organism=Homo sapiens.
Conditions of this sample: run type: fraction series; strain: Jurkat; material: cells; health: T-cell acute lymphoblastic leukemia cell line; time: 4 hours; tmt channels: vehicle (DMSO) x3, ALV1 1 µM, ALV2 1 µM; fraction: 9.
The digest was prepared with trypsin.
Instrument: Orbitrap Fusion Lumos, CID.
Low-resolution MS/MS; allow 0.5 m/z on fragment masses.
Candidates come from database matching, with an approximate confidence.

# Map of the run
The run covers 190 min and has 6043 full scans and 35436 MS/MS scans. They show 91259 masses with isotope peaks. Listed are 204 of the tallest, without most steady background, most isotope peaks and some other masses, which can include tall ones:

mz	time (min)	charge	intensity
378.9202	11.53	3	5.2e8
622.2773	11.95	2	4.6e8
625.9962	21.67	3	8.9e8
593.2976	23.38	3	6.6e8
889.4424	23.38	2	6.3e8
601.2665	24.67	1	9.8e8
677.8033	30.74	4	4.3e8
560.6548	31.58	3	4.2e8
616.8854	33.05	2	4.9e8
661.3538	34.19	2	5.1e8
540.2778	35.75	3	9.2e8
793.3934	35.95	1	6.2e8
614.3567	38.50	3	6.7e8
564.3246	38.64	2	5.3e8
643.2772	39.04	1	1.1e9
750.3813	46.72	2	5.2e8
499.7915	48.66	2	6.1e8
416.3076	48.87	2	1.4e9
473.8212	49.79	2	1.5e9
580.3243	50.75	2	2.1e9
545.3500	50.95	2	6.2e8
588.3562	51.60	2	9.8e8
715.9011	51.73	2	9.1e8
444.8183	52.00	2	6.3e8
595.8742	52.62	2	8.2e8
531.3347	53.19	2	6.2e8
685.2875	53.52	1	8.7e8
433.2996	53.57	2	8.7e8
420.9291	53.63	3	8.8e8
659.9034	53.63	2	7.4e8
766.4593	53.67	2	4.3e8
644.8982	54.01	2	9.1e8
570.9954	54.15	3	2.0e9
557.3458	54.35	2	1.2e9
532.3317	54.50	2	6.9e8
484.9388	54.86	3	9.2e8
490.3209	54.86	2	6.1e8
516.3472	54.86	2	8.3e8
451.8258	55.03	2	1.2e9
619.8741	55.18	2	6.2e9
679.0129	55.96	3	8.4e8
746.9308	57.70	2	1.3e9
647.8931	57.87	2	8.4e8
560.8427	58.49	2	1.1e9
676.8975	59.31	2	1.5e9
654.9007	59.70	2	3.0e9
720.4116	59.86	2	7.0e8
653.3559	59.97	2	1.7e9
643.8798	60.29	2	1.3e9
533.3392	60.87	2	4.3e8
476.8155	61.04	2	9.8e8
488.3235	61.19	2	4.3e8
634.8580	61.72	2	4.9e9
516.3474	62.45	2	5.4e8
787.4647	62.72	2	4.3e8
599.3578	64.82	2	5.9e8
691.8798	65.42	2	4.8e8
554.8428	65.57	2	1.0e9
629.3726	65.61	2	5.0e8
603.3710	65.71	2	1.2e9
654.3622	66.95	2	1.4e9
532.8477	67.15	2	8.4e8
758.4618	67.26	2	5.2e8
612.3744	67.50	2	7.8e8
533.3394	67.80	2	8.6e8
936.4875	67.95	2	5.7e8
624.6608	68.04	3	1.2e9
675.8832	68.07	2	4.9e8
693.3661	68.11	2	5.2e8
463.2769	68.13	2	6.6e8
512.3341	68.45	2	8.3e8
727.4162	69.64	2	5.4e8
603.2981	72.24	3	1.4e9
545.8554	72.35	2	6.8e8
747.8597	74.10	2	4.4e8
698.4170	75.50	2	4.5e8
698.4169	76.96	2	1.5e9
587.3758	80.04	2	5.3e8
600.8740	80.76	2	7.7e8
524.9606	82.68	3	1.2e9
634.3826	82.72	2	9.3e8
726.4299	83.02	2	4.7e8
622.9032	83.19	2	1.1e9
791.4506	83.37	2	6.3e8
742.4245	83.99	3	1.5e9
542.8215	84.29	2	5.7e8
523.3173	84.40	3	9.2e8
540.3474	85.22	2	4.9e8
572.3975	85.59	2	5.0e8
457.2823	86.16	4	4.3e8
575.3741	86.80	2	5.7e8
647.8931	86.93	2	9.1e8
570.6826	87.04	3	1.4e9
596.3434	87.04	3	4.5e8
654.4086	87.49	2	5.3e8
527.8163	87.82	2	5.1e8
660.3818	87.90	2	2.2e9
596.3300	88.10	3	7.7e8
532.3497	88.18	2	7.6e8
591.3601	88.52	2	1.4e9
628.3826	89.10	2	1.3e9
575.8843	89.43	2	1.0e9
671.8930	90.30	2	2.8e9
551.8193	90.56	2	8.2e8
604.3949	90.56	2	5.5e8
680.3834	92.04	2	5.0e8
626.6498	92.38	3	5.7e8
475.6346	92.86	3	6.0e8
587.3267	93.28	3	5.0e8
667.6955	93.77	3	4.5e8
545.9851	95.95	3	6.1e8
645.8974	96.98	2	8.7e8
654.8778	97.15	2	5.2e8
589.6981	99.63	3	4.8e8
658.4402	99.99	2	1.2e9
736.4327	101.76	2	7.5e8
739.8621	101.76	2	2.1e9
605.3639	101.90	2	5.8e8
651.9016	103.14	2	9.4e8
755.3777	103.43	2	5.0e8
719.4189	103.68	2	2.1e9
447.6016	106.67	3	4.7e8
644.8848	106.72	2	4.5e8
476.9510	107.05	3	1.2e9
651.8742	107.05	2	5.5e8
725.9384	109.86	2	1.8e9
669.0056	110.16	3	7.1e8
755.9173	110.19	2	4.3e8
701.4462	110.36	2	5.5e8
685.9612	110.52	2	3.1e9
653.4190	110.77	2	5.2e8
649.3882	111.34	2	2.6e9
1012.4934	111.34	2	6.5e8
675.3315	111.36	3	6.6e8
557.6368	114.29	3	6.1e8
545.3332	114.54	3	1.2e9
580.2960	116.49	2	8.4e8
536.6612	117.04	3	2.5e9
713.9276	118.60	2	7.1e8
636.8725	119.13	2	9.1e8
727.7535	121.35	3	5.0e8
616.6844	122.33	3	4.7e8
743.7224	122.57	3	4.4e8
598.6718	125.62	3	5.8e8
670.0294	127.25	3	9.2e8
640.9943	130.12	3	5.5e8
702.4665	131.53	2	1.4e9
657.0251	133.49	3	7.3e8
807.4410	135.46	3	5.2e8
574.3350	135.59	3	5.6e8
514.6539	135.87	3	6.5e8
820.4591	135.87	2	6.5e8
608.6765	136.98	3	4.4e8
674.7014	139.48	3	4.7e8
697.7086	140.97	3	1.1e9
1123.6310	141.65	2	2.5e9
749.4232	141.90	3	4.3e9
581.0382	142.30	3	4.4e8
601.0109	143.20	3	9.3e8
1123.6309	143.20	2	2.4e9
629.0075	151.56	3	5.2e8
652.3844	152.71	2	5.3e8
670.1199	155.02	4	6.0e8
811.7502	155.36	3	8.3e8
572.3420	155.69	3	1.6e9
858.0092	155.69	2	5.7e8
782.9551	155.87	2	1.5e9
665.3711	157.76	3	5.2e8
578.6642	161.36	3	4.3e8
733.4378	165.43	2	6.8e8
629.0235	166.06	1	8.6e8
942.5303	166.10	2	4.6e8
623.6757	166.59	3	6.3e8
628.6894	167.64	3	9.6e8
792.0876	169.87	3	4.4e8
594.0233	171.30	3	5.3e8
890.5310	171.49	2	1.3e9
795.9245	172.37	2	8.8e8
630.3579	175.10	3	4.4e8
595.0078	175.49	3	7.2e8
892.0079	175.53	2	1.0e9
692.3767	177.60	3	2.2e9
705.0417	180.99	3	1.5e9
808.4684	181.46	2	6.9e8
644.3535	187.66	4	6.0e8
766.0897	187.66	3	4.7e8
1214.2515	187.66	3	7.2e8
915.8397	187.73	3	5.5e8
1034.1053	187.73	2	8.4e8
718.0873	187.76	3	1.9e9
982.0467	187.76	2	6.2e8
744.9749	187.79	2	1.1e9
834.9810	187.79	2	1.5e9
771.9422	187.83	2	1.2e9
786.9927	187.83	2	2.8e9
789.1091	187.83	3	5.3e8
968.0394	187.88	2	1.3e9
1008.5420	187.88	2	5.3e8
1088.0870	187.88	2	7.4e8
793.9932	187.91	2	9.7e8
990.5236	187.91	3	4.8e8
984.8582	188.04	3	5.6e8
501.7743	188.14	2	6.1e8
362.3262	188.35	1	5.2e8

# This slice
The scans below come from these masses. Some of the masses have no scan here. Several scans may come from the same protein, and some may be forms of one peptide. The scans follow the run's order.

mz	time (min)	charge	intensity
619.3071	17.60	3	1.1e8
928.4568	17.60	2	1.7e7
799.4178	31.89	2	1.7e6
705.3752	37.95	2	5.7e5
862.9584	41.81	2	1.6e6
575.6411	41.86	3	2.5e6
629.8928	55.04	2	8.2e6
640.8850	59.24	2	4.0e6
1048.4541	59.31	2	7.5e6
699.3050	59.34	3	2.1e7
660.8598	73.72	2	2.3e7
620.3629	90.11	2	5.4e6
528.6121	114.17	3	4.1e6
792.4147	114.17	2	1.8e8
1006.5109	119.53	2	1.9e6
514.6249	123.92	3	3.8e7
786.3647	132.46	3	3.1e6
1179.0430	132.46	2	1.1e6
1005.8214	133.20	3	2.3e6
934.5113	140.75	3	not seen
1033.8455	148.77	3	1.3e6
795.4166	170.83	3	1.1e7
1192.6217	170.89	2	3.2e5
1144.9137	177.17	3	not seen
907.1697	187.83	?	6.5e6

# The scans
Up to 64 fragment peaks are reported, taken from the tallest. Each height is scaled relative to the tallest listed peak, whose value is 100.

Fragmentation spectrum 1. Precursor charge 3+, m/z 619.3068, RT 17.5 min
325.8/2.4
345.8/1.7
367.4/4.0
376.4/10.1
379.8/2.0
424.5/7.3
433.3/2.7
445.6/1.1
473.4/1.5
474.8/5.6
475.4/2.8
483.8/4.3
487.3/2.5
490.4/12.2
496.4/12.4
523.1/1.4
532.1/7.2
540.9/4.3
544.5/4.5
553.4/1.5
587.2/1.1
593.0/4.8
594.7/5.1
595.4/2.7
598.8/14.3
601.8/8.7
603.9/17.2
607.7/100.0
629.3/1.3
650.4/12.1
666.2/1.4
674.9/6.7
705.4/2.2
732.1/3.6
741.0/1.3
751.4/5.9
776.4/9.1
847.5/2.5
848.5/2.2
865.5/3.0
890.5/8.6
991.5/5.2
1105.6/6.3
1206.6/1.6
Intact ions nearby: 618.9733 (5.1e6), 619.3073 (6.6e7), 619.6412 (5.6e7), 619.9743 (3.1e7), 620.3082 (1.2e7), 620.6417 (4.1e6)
Putative IDs:
- (+229.16)-VDC(+57.02)TANTNTC(+57.02)NK(+229.16)	99%
From: Protein disulfide-isomerase A3 (PDIA3, P30101)
Matched peaks: {"y1": 376.4, "y2": 490.4, "y3": 650.4, "y3++": 325.8, "y4": 751.4, "y5": 865.5, "y5++": 433.3, "y6++": 483.8, "y7++": 540.9, "b4": 705.4, "b5": 776.4, "b6": 890.5, "b7": 991.5, "b7++": 496.4, "b8": 1105.6, "b9": 1206.6, "b9++": 603.9, "y5-H2O": 847.5, "y6-H2O++": 474.8, "b7-H2O++": 487.3, "b8-H2O++": 544.5, "b9-H2O++": 594.7, "b10-H2O++": 674.9}

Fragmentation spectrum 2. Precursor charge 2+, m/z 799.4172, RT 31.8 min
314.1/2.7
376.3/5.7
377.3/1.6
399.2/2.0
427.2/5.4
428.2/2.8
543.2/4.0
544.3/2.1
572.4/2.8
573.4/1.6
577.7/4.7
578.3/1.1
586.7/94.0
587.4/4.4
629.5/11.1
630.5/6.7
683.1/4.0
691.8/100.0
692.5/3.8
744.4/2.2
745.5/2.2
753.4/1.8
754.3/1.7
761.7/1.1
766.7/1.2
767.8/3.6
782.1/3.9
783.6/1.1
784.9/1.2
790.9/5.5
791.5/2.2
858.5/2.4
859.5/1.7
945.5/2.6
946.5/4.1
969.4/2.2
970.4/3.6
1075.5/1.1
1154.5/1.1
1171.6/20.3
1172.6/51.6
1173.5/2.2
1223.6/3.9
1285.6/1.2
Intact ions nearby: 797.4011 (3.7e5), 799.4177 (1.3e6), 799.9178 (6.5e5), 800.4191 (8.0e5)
Putative IDs:
- SEPIPESNDGPVK(+229.16)	99%
From: Protein disulfide-isomerase A3 (PDIA3, P30101)
Matched peaks: {"y1": 376.3, "y3": 572.4, "y4": 629.5, "y5": 744.4, "y6": 858.5, "y7": 945.5, "y9": 1171.6, "y9++": 586.7, "y11++": 691.8, "b3": 314.1, "b4": 427.2, "b9": 969.4, "y1 isotope": 377.3}

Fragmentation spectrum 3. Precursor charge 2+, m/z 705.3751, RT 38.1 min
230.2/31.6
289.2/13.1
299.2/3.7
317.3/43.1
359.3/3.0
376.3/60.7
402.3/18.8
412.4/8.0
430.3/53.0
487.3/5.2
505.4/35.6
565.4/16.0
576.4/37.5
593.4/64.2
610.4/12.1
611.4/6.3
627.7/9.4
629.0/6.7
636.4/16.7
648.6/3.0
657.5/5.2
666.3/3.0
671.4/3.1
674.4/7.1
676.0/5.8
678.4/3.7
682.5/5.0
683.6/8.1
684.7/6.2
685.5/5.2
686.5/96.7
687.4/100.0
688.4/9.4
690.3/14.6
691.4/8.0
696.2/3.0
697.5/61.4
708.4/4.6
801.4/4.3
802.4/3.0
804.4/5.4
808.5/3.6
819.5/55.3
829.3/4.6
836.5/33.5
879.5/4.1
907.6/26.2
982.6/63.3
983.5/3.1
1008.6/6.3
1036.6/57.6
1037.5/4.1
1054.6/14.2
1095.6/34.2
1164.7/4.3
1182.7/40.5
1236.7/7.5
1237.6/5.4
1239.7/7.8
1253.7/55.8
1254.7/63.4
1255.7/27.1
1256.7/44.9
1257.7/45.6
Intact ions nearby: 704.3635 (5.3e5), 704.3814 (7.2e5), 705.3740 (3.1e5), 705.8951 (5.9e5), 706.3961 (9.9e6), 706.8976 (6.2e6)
Putative IDs: no peptide assigned

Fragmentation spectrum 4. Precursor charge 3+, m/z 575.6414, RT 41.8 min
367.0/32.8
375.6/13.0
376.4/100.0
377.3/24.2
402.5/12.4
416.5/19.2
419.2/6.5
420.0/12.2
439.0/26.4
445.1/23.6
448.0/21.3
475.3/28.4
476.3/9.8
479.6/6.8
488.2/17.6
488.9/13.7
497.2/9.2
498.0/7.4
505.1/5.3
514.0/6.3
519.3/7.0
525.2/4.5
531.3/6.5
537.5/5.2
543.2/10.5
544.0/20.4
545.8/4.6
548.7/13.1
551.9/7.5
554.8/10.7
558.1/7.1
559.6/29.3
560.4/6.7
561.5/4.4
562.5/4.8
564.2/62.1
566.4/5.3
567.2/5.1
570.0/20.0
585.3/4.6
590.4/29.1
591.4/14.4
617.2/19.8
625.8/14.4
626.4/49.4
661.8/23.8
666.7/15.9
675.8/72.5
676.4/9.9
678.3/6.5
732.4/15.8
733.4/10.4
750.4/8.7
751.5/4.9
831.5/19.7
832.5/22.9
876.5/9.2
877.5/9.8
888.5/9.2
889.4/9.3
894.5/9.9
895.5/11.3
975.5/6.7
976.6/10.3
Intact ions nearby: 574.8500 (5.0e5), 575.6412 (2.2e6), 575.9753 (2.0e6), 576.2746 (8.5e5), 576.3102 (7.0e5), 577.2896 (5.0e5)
Putative IDs:
- (+229.16)-IQNM(+15.99)VGSC(+57.02)DVK(+229.16)	99%
From: TATA-box-binding protein (TBP, P20226)
Matched peaks: {"y1": 376.4, "y2": 475.3, "y3": 590.4, "y4": 750.4, "y5++": 419.2, "y6": 894.5, "y6++": 448.0, "y7++": 497.2, "b3": 585.3, "b4": 732.4, "b4++": 367.0, "b5": 831.5, "b5++": 416.5, "b6": 888.5, "b6++": 445.1, "b7": 975.5, "b9++": 625.8, "b10++": 675.8, "y6-NH3": 877.5, "b7++ or y7-H2O++": 488.2, "precursor-H2O+++": 570.0, "y1 isotope": 377.3, "y2 isotope": 476.3, "y3 isotope": 591.4, "y4 isotope": 751.5}

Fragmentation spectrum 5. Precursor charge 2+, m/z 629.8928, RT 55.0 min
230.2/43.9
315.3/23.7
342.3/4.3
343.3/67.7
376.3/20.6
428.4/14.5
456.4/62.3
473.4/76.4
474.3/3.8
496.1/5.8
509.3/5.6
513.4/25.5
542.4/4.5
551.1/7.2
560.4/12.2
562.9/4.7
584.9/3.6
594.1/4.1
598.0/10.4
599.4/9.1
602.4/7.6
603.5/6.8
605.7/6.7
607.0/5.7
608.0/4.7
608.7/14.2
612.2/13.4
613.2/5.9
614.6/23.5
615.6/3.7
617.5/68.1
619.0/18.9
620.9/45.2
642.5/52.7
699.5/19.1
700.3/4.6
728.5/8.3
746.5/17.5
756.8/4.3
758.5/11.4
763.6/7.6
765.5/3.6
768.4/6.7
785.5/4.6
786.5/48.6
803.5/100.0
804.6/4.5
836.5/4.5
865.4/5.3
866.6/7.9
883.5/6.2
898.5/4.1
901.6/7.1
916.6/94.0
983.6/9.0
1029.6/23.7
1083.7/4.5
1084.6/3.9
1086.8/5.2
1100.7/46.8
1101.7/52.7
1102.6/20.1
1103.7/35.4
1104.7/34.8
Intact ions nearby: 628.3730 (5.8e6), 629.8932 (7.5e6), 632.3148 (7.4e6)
Putative IDs:
- (+229.16)-LLGEGSPK(+229.16)	99%
From: E3 ubiquitin-protein ligase CBL-B (CBLB, Q13191)
Matched peaks: {"y1": 376.3, "y2": 473.4, "y3": 560.4, "y4": 617.5, "y5": 746.5, "y6": 803.5, "y7": 916.6, "b1": 343.3, "b2": 456.4, "b3": 513.4, "b4": 642.5, "b5": 699.5, "b6": 786.5, "b7": 883.5, "y3-H2O": 542.4, "y4-H2O": 599.4, "y5-H2O": 728.5, "y6-H2O": 785.5, "y7-H2O": 898.5, "a1": 315.3, "a2": 428.4, "a6": 758.5, "precursor-H2O++": 620.9, "y2 isotope": 474.3, "y6 isotope": 804.6}

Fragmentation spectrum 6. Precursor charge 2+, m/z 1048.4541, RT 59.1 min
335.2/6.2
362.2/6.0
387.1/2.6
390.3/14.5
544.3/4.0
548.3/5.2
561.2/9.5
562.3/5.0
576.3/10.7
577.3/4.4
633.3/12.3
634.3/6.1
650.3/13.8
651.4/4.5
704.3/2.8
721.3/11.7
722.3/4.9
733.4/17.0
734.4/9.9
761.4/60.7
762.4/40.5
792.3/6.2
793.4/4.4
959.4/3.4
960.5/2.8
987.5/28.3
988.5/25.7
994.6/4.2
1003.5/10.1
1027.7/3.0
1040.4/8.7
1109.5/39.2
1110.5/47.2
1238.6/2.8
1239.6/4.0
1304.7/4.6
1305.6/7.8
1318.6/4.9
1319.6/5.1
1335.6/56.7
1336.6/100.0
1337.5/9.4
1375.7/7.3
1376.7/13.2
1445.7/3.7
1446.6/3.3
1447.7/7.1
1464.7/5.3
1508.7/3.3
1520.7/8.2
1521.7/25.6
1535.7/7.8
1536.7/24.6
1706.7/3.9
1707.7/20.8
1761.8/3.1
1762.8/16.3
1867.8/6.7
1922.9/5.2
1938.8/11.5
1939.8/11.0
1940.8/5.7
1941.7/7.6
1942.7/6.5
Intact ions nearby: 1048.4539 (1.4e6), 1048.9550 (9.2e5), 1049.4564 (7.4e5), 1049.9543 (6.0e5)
Putative IDs:
- (+229.16)-C(+57.02)WGQPEGPYAC(+57.02)PEC(+57.02)R	99%
From: E3 ubiquitin-protein ligase TRIM11 (TRIM11, Q96F44)
Matched peaks: {"y2": 335.2, "y4": 561.2, "y5": 721.3, "y6": 792.3, "y9": 1109.5, "y10": 1238.6, "y11": 1335.6, "y13": 1520.7, "y14": 1706.7, "b1": 390.3, "b2": 576.3, "b3": 633.3, "b4": 761.4, "b6": 987.5, "b9": 1304.7, "b10": 1375.7, "b11": 1535.7, "b13": 1761.8, "y4-NH3": 544.3, "y5-NH3": 704.3, "y11-NH3": 1318.6, "y12-H2O": 1445.7, "a1": 362.2, "a2": 548.3, "a4": 733.4, "a6": 959.4, "precursor-NH3++": 1040.4, "b2 isotope": 577.3, "b3 isotope": 634.3, "y5 isotope": 722.3}

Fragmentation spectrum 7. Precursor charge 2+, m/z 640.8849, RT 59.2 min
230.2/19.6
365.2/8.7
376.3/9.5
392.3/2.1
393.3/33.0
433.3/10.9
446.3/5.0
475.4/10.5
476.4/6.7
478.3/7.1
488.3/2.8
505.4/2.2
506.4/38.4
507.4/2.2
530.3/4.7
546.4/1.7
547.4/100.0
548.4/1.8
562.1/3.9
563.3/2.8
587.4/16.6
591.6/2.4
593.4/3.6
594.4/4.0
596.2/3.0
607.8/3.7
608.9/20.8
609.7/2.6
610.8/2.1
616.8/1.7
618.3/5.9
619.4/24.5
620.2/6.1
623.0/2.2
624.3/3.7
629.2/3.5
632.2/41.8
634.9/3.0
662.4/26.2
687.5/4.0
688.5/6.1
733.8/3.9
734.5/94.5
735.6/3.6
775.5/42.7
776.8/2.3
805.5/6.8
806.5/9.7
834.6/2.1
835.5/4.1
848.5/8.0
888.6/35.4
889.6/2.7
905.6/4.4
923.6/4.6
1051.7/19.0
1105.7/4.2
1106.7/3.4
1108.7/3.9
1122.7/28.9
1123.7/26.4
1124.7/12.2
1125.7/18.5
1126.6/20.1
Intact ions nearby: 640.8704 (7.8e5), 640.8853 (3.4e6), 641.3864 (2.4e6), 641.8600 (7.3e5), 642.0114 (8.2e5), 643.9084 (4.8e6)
Putative IDs:
- (+229.16)-YILDNGK(+229.16)	99%
From: BEN domain-containing protein 5 (BEND5, Q7L4P6)
Matched peaks: {"y1": 376.3, "y2": 433.3, "y3": 547.4, "y4": 662.4, "y5": 775.5, "y6": 888.6, "b1": 393.3, "b2": 506.4, "b3": 619.4, "b4": 734.5, "b5": 848.5, "b6": 905.6, "y3-NH3": 530.3, "b2-H2O": 488.3, "a1": 365.2, "a2": 478.3, "a3": 591.6, "precursor-H2O++": 632.2, "b2 isotope": 507.4, "y3 isotope": 548.4, "b4 isotope": 735.6, "y6 isotope": 889.6}

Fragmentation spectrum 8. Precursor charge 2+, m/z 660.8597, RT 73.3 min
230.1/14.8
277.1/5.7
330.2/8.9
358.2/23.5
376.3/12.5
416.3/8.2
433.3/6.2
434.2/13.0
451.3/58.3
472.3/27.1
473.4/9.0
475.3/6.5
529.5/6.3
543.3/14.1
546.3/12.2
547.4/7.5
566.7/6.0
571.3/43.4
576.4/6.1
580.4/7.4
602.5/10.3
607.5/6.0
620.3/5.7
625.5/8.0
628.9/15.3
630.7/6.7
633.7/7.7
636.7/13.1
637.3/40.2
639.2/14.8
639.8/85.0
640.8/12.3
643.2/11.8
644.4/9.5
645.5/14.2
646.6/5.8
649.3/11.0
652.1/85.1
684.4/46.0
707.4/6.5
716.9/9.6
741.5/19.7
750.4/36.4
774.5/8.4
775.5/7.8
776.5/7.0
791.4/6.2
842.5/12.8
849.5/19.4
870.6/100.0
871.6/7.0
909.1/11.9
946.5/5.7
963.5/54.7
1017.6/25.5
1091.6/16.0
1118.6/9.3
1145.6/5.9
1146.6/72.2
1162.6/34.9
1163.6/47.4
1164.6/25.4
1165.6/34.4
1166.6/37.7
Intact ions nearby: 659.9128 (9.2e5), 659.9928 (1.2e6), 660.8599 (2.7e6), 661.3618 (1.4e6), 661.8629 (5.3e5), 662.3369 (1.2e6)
Putative IDs:
- (+229.16)-QNVLGEFER	99%
From: E3 ubiquitin-protein ligase TRIM11 (TRIM11, Q96F44)
Matched peaks: {"y3": 451.3, "y4": 580.4, "y5": 637.3, "y6": 750.4, "y7": 849.5, "y8": 963.5, "b1": 358.2, "b2": 472.3, "b3": 571.3, "b4": 684.4, "b5": 741.5, "b6": 870.6, "b7": 1017.6, "b8": 1146.6, "y3-H2O": 433.3, "y3-NH3": 434.2, "y5-NH3": 620.3, "y7-H2O++": 416.3, "y8-NH3": 946.5, "a1": 330.2, "a3": 543.3, "a6": 842.5, "a8": 1118.6, "precursor-H2O++": 652.1, "b2 isotope": 473.4, "b6 isotope": 871.6}

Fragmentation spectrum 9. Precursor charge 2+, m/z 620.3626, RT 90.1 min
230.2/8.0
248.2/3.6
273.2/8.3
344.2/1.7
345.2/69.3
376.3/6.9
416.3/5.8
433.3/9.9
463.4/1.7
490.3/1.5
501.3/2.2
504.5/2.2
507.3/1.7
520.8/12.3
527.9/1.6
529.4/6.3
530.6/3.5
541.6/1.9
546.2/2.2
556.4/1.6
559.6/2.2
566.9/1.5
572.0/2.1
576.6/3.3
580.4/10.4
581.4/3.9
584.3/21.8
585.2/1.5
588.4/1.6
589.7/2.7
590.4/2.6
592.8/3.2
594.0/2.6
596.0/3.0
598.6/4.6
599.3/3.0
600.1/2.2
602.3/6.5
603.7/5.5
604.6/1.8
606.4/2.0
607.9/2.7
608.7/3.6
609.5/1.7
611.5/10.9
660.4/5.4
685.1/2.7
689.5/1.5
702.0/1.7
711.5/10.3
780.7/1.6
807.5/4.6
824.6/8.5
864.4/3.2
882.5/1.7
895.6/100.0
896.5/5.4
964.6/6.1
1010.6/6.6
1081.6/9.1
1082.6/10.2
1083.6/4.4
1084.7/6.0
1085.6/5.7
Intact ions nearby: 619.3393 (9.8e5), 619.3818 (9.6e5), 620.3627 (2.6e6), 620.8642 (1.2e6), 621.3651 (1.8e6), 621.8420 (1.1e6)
Putative IDs:
- (+229.16)-N(+0.98)AIMFGK(+229.16)	98%
From: FACT complex subunit SPT16 (SUPT16H, Q9Y5B9)
Matched peaks: {"y1": 376.3, "y2": 433.3, "y3": 580.4, "y4": 711.5, "y5": 824.6, "y6": 895.6, "b1": 345.2, "b3": 529.4, "b4": 660.4, "b6": 864.4, "a3": 501.3, "precursor-H2O++": 611.5, "y3 isotope": 581.4, "y6 isotope": 896.5}

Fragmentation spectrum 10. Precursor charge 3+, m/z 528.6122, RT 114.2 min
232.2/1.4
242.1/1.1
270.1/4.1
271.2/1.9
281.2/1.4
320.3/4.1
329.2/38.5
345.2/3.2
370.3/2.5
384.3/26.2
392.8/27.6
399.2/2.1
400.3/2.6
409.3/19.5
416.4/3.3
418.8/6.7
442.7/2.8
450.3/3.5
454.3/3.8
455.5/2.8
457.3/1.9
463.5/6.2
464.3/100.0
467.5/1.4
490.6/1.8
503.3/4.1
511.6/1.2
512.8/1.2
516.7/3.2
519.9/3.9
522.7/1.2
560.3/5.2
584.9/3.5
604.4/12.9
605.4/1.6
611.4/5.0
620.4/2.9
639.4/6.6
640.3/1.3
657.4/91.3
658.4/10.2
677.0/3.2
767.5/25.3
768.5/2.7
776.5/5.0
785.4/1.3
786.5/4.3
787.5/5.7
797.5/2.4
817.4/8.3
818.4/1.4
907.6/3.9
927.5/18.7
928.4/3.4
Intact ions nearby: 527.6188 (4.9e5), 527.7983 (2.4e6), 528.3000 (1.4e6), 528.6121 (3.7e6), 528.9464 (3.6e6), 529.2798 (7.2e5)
Putative IDs:
- (+229.16)-INFYC(+57.02)PGSALGR	99%
From: FACT complex subunit SPT16 (SUPT16H, Q9Y5B9)
Matched peaks: {"y2": 232.2, "y3": 345.2, "y4": 416.4, "y5": 503.3, "y6": 560.3, "y7": 657.4, "y7++": 329.2, "y8": 817.4, "y8++": 409.3, "b3": 604.4, "b4": 767.5, "b4++": 384.3, "b5": 927.5, "b5++": 464.3, "b8++": 584.9, "b9++": 620.4, "b10++": 677.0, "y7-H2O": 639.4, "b9-H2O++": 611.4, "b3 isotope": 605.4, "y7-H2O isotope": 640.3, "y7 isotope": 658.4, "b4 isotope": 768.5, "y8 isotope": 818.4, "b5 isotope": 928.4}

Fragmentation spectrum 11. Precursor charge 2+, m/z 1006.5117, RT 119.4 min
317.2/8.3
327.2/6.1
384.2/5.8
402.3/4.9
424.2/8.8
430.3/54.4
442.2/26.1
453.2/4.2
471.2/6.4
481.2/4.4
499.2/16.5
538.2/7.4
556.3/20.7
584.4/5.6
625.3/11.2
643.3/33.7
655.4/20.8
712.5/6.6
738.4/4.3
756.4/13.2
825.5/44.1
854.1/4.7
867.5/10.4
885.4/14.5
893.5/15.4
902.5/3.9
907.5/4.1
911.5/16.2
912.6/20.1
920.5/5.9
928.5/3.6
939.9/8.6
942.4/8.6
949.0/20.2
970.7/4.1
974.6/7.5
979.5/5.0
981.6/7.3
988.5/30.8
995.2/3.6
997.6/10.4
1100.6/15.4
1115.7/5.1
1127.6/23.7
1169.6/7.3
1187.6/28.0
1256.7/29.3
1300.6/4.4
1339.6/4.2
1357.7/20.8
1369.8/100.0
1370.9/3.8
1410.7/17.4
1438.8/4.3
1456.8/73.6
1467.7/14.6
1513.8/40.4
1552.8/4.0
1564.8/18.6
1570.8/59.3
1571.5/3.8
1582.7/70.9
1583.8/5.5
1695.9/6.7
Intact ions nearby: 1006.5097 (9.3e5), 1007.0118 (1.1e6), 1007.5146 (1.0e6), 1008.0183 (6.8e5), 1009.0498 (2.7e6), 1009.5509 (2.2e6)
Putative IDs:
- (+229.16)-SLPGAGLSSQELSGGPGDGP	99%
From: Transcription intermediary factor 1-beta (TRIM28, Q13263)
Matched peaks: {"y5": 442.2, "y6": 499.2, "y7": 556.3, "y8": 643.3, "y9": 756.4, "y10": 885.4, "y12": 1100.6, "y13": 1187.6, "y14": 1300.6, "y15": 1357.7, "y18": 1582.7, "y19": 1695.9, "b1": 317.2, "b2": 430.3, "b4": 584.4, "b5": 655.4, "b6": 712.5, "b7": 825.5, "b8": 912.6, "b10": 1127.6, "b11": 1256.7, "b12": 1369.8, "b13": 1456.8, "b14": 1513.8, "b15": 1570.8, "y4-H2O": 327.2, "y5-H2O": 424.2, "y6-H2O": 481.2, "y7-H2O": 538.2, "y8-H2O": 625.3, "y9-H2O": 738.4, "y13-H2O": 1169.6, "y15-H2O": 1339.6, "y16-H2O": 1410.7, "y17-H2O": 1467.7, "y18-H2O": 1564.8, "b9-H2O": 981.6, "b13-H2O": 1438.8, "b15-H2O": 1552.8, "a2": 402.3, "precursor-H2O++": 997.6, "b12 isotope": 1370.9, "y18 isotope": 1583.8}

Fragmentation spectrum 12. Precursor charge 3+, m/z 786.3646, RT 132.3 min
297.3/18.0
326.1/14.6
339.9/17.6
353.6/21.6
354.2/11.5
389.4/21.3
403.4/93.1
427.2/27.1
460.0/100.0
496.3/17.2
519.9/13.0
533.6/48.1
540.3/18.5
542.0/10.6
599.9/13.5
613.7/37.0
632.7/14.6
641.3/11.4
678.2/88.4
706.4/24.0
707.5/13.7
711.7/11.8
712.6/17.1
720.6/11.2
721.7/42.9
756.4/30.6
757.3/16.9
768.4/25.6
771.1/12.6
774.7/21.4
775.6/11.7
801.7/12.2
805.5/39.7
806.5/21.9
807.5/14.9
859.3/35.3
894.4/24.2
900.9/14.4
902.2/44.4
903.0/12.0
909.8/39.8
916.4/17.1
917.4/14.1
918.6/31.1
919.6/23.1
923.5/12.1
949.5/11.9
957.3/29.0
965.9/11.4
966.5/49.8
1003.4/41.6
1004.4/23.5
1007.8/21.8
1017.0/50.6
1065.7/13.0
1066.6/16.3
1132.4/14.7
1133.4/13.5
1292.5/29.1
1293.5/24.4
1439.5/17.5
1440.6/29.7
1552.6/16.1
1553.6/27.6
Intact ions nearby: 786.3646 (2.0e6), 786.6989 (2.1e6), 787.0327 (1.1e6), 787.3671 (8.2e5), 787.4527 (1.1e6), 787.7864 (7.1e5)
Putative IDs:
- (+229.16)-HEPLVLFC(+57.02)ESC(+57.02)DTLTC(+47.98)R	85%
From: Transcription intermediary factor 1-beta (TRIM28, Q13263)
Matched peaks: {"y2": 326.1, "y3": 427.2, "y4": 540.3, "y5": 641.3, "y6": 756.4, "y7": 916.4, "y8": 1003.4, "y9": 1132.4, "y10": 1292.5, "y11": 1439.5, "y12": 1552.6, "b2": 496.3, "b3++": 297.3, "b4": 706.4, "b4++": 353.6, "b5": 805.5, "b5++": 403.4, "b6": 918.6, "b6++": 460.0, "b7": 1065.7, "b7++": 533.6, "b8++": 613.7, "b9++": 678.2, "b10++": 721.7, "b11++": 801.7, "b12++": 859.3, "b13++": 909.8, "b14++": 965.9, "b15++": 1017.0, "b10-H2O++": 712.6, "b4 isotope": 707.5, "y6 isotope": 757.3, "b5 isotope": 806.5, "b6 isotope": 919.6, "y8 isotope": 1004.4, "y10 isotope": 1293.5}

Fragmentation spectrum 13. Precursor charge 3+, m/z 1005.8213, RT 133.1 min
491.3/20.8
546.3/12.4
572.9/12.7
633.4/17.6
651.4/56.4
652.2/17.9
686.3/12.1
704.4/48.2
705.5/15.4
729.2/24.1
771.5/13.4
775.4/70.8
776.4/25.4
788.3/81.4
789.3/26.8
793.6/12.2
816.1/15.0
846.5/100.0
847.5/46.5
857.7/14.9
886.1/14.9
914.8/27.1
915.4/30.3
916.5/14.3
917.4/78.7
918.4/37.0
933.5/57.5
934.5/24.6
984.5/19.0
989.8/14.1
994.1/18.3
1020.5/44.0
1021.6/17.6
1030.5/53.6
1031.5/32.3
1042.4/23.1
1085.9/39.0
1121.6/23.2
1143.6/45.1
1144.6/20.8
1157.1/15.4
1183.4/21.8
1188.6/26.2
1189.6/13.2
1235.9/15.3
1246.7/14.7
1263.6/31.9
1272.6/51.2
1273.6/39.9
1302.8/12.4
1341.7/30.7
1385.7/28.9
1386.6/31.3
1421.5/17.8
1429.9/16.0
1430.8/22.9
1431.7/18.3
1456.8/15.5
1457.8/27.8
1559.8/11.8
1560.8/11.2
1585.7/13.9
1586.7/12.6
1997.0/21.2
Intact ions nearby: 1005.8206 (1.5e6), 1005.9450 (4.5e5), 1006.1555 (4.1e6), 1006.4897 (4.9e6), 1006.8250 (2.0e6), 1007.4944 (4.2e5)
Putative IDs:
- (+229.16)-SASASAAASSPAGGGAEALELLEHC(+57.02)GVC(+57.02)R	99%
From: Transcription intermediary factor 1-beta (TRIM28, Q13263)
Matched peaks: {"y4": 491.3, "y5": 651.4, "y6": 788.3, "y7": 917.4, "y8": 1030.5, "y9": 1143.6, "y10": 1272.6, "y11": 1385.7, "y12": 1456.8, "y12++": 729.2, "y13": 1585.7, "y13++": 793.6, "y15++": 857.7, "y16++": 886.1, "y17++": 914.8, "y20++": 1042.4, "y21++": 1085.9, "y25++": 1235.9, "b4": 546.3, "b5": 633.4, "b6": 704.4, "b7": 775.4, "b8": 846.5, "b9": 933.5, "b10": 1020.5, "b12": 1188.6, "b14": 1302.8, "b16": 1430.8, "b17": 1559.8, "b18++": 816.1, "b25++": 1263.6, "b28++": 1421.5, "b6-H2O": 686.3, "b9-H2O": 915.4, "b21-H2O++": 984.5, "b17-H2O++ or y23+++": 771.5, "y5 isotope": 652.2, "b6 isotope": 705.5, "b7 isotope": 776.4, "y6 isotope": 789.3, "b8 isotope": 847.5, "b9-H2O isotope": 916.5, "y7 isotope": 918.4, "b9 isotope": 934.5, "b10 isotope": 1021.6, "y8 isotope": 1031.5, "y9 isotope": 1144.6, "b12 isotope": 1189.6, "y10 isotope": 1273.6, "y11 isotope": 1386.6, "b16 isotope": 1431.7, "b17 isotope": 1560.8, "y13 isotope": 1586.7}

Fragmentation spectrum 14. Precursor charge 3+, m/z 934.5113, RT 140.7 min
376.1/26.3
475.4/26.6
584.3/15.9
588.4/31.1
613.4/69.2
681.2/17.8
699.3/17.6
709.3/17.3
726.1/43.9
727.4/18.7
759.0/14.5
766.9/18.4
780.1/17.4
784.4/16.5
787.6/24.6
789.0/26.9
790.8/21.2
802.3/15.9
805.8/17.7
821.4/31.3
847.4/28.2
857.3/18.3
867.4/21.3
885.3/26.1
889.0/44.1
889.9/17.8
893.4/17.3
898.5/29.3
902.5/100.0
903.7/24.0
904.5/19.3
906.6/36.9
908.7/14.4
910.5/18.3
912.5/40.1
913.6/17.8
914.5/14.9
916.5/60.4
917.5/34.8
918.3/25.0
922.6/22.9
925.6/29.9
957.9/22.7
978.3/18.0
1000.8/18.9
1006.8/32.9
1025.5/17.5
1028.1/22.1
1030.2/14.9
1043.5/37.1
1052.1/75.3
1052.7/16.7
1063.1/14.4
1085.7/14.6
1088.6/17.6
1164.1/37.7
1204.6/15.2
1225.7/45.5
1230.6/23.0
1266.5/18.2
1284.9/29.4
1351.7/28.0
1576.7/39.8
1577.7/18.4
Putative IDs:
- GAAAAATGQPGTAPAGTPGAPPLAGMAIVK(+229.16)	90%
From: Transcription intermediary factor 1-beta (TRIM28, Q13263)
Matched peaks: {"y1": 376.1, "y2": 475.4, "y3": 588.4, "y6": 847.4, "y10": 1225.7, "y10++": 613.4, "y13++": 726.1, "y17++": 889.0, "y21++": 1052.1, "y25++": 1230.6, "y26++": 1266.5, "b9": 699.3, "b13": 1025.5, "b17": 1351.7, "b20": 1576.7, "b20++": 789.0, "b24++": 978.3, "b25++": 1006.8, "b28++": 1164.1, "b9-H2O": 681.2, "b20-H2O++": 780.1, "b26-H2O++": 1063.1, "b29-H2O++": 1204.6, "b20 isotope": 1577.7}

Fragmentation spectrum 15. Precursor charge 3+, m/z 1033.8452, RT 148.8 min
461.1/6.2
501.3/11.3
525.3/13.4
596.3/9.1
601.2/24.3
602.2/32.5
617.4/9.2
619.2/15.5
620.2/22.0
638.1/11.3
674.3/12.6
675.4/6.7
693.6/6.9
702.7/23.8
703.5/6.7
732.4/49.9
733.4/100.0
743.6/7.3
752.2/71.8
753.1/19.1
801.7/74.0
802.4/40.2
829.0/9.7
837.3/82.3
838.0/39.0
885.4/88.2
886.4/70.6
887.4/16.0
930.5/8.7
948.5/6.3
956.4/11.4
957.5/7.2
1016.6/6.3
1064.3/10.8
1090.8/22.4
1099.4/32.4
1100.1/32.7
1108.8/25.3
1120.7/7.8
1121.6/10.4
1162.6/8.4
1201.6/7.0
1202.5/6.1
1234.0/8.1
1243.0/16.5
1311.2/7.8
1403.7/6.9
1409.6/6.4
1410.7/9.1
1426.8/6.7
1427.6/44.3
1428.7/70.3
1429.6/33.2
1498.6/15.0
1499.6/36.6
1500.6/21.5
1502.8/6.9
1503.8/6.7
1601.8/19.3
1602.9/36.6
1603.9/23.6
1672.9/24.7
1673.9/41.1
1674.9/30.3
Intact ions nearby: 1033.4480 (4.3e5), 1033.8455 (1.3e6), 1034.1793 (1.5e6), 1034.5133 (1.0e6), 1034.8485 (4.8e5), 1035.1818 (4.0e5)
Putative IDs:
- (+229.16)-LASPSGSTSSGLEVVAPEGTSAPGGGPGTLDD	90%
From: Transcription intermediary factor 1-beta (TRIM28, Q13263)
Matched peaks: {"y6": 617.4, "y7": 674.3, "y10": 885.4, "y11": 956.4, "y14": 1201.6, "y16": 1427.6, "y17": 1498.6, "b3": 501.3, "b8": 930.5, "b12++": 638.1, "b13": 1403.7, "b13++": 702.7, "b14": 1502.8, "b15": 1601.8, "b16": 1672.9, "b16++": 837.3, "y16-H2O": 1409.6, "b22-H2O++": 1099.4, "y7 isotope": 675.4, "y11 isotope": 957.5, "y14 isotope": 1202.5, "b14 isotope": 1503.8}

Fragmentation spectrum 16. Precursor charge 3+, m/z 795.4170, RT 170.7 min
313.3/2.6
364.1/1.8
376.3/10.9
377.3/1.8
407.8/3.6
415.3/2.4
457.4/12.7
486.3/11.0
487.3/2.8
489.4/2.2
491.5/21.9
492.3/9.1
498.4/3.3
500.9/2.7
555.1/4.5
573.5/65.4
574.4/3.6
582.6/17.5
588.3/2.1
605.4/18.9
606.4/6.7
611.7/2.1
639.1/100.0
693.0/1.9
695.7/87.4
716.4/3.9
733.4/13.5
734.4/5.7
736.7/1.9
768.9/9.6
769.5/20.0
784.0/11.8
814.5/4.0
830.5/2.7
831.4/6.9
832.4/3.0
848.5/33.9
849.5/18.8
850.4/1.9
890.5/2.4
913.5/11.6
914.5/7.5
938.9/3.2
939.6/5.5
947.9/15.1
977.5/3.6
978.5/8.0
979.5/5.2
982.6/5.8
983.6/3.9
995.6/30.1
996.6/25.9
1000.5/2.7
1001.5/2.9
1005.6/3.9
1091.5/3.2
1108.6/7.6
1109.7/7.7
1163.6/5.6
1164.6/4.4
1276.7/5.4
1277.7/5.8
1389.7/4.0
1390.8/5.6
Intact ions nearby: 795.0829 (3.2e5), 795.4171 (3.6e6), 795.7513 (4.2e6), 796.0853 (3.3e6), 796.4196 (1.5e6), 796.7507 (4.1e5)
Putative IDs:
- (+229.16)-NAAPC(+57.02)AVSYLLFDQNDK(+229.16)	99%
From: Cartilage-associated protein (CRTAP, O75718)
Matched peaks: {"y1": 376.3, "y2": 491.5, "y3": 605.4, "y4": 733.4, "y5": 848.5, "y6": 995.6, "y6++": 498.4, "y7": 1108.6, "b2": 415.3, "b3": 486.3, "b6": 814.5, "b7": 913.5, "b7++": 457.4, "b8": 1000.5, "b8++": 500.9, "b9": 1163.6, "b9++": 582.6, "b10": 1276.7, "b10++": 639.1, "b11": 1389.7, "b11++": 695.7, "b12++": 768.9, "b14++": 890.5, "b15++": 947.9, "y3-NH3": 588.3, "y4-NH3": 716.4, "y5-H2O": 830.5, "y5-NH3": 831.4, "y6-H2O": 977.5, "y6-NH3": 978.5, "b8-H2O": 982.6, "b9-H2O++": 573.5, "y1 isotope": 377.3, "b3 isotope": 487.3, "y2 isotope": 492.3, "y3 isotope": 606.4, "y4 isotope": 734.4, "y5-NH3 isotope": 832.4, "y5 isotope": 849.5, "b7 isotope": 914.5, "y6-NH3 isotope": 979.5, "b8-H2O isotope": 983.6, "b9 isotope": 1164.6}

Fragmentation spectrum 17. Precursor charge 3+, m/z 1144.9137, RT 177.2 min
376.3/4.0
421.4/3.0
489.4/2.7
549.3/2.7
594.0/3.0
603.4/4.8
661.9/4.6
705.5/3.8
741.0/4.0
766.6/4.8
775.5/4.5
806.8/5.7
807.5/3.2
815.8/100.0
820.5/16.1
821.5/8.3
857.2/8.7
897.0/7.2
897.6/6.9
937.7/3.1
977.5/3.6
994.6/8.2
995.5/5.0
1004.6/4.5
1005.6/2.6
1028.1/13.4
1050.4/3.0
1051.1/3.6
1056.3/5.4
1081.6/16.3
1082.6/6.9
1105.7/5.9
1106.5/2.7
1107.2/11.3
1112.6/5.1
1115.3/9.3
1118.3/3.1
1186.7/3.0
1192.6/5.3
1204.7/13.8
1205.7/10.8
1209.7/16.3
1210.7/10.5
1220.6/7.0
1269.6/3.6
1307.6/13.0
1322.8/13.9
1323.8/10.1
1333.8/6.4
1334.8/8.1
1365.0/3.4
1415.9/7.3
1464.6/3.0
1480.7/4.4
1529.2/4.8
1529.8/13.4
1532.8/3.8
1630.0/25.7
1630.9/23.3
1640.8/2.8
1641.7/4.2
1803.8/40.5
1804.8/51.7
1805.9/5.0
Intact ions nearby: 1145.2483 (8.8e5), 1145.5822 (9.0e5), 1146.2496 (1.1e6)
Putative IDs:
- (+229.16)-YLAGADPSTVEM(+15.99)C(+57.02)YPPIIQSGGNYNLK(+229.16)	99%
From: FACT complex subunit SPT16 (SUPT16H, Q9Y5B9)
Matched peaks: {"y1": 376.3, "y2": 489.4, "y3": 603.4, "y4": 766.6, "y6": 937.7, "y7": 994.6, "y8": 1081.6, "y9": 1209.7, "y10": 1322.8, "y10++": 661.9, "y12": 1532.8, "y13": 1630.0, "y13++": 815.8, "y14++": 897.0, "y17++": 1115.3, "y21++": 1307.6, "b5": 705.5, "b6": 820.5, "b8": 1004.6, "b9": 1105.7, "b10": 1204.7, "b11": 1333.8, "b12": 1480.7, "b13": 1640.8, "b14": 1803.8, "b18++": 1112.6, "b24++": 1415.9, "y9-NH3": 1192.6, "b10-H2O": 1186.7, "a3": 549.3, "b6 isotope": 821.5, "y7 isotope": 995.5, "b8 isotope": 1005.6, "y8 isotope": 1082.6, "b9 isotope": 1106.5, "b10 isotope": 1205.7, "y9 isotope": 1210.7, "y10 isotope": 1323.8, "y13 isotope": 1630.9, "b14 isotope": 1804.8}

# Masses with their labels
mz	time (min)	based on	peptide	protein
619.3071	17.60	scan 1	(+229.16)-VDC(+57.02)TANTNTC(+57.02)NK(+229.16)	PDIA3
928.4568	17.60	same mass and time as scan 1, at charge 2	(+229.16)-VDC(+57.02)TANTNTC(+57.02)NK(+229.16)	PDIA3
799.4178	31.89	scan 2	SEPIPESNDGPVK(+229.16)	PDIA3
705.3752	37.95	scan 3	unassigned	-
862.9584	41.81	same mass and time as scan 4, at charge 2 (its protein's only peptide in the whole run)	(+229.16)-IQNM(+15.99)VGSC(+57.02)DVK(+229.16)	TBP (rests on one peptide)
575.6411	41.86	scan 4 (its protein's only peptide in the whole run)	(+229.16)-IQNM(+15.99)VGSC(+57.02)DVK(+229.16)	TBP (rests on one peptide)
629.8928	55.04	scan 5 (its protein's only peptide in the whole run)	(+229.16)-LLGEGSPK(+229.16)	CBLB (rests on one peptide)
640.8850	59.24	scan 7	(+229.16)-YILDNGK(+229.16)	BEND5
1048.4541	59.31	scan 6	(+229.16)-C(+57.02)WGQPEGPYAC(+57.02)PEC(+57.02)R	TRIM11
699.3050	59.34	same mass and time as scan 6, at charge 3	(+229.16)-C(+57.02)WGQPEGPYAC(+57.02)PEC(+57.02)R	TRIM11
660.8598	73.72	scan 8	(+229.16)-QNVLGEFER	TRIM11
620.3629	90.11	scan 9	(+229.16)-N(+0.98)AIMFGK(+229.16)	SUPT16H
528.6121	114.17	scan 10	(+229.16)-INFYC(+57.02)PGSALGR	SUPT16H
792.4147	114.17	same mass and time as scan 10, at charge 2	(+229.16)-INFYC(+57.02)PGSALGR	SUPT16H
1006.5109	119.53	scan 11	(+229.16)-SLPGAGLSSQELSGGPGDGP	TRIM28
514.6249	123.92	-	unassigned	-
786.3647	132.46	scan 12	(+229.16)-HEPLVLFC(+57.02)ESC(+57.02)DTLTC(+47.98)R	TRIM28
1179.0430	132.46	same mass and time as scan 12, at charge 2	(+229.16)-HEPLVLFC(+57.02)ESC(+57.02)DTLTC(+47.98)R	TRIM28
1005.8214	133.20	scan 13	(+229.16)-SASASAAASSPAGGGAEALELLEHC(+57.02)GVC(+57.02)R	TRIM28
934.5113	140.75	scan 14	GAAAAATGQPGTAPAGTPGAPPLAGMAIVK(+229.16)	TRIM28
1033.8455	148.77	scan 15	(+229.16)-LASPSGSTSSGLEVVAPEGTSAPGGGPGTLDD	TRIM28
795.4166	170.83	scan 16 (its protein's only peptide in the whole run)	(+229.16)-NAAPC(+57.02)AVSYLLFDQNDK(+229.16)	CRTAP (rests on one peptide)
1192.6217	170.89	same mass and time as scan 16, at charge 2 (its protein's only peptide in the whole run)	(+229.16)-NAAPC(+57.02)AVSYLLFDQNDK(+229.16)	CRTAP (rests on one peptide)
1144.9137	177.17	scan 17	(+229.16)-YLAGADPSTVEM(+15.99)C(+57.02)YPPIIQSGGNYNLK(+229.16)	SUPT16H
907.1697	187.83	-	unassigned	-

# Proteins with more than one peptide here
- Scans 1 and 2: 2 peptides of Protein disulfide-isomerase A3 (PDIA3, P30101). These scans cover residues 83-94 and 367-379 of its 505 residues.
- Scans 6 and 8: 2 peptides of E3 ubiquitin-protein ligase TRIM11 (TRIM11, Q96F44). These scans cover residues 43-57 and 176-184 of its 468 residues.
- Scans 9, 10 and 17: 3 peptides of FACT complex subunit SPT16 (SUPT16H, Q9Y5B9). These scans cover residues 230-256, 570-581 and 726-732 of its 1047 residues.
- Scans 11, 12, 13, 14 and 15: 5 peptides of Transcription intermediary factor 1-beta (TRIM28, Q13263). These scans cover residues 41-69, 214-230, 525-554, 592-623 and 816-835 of its 835 residues.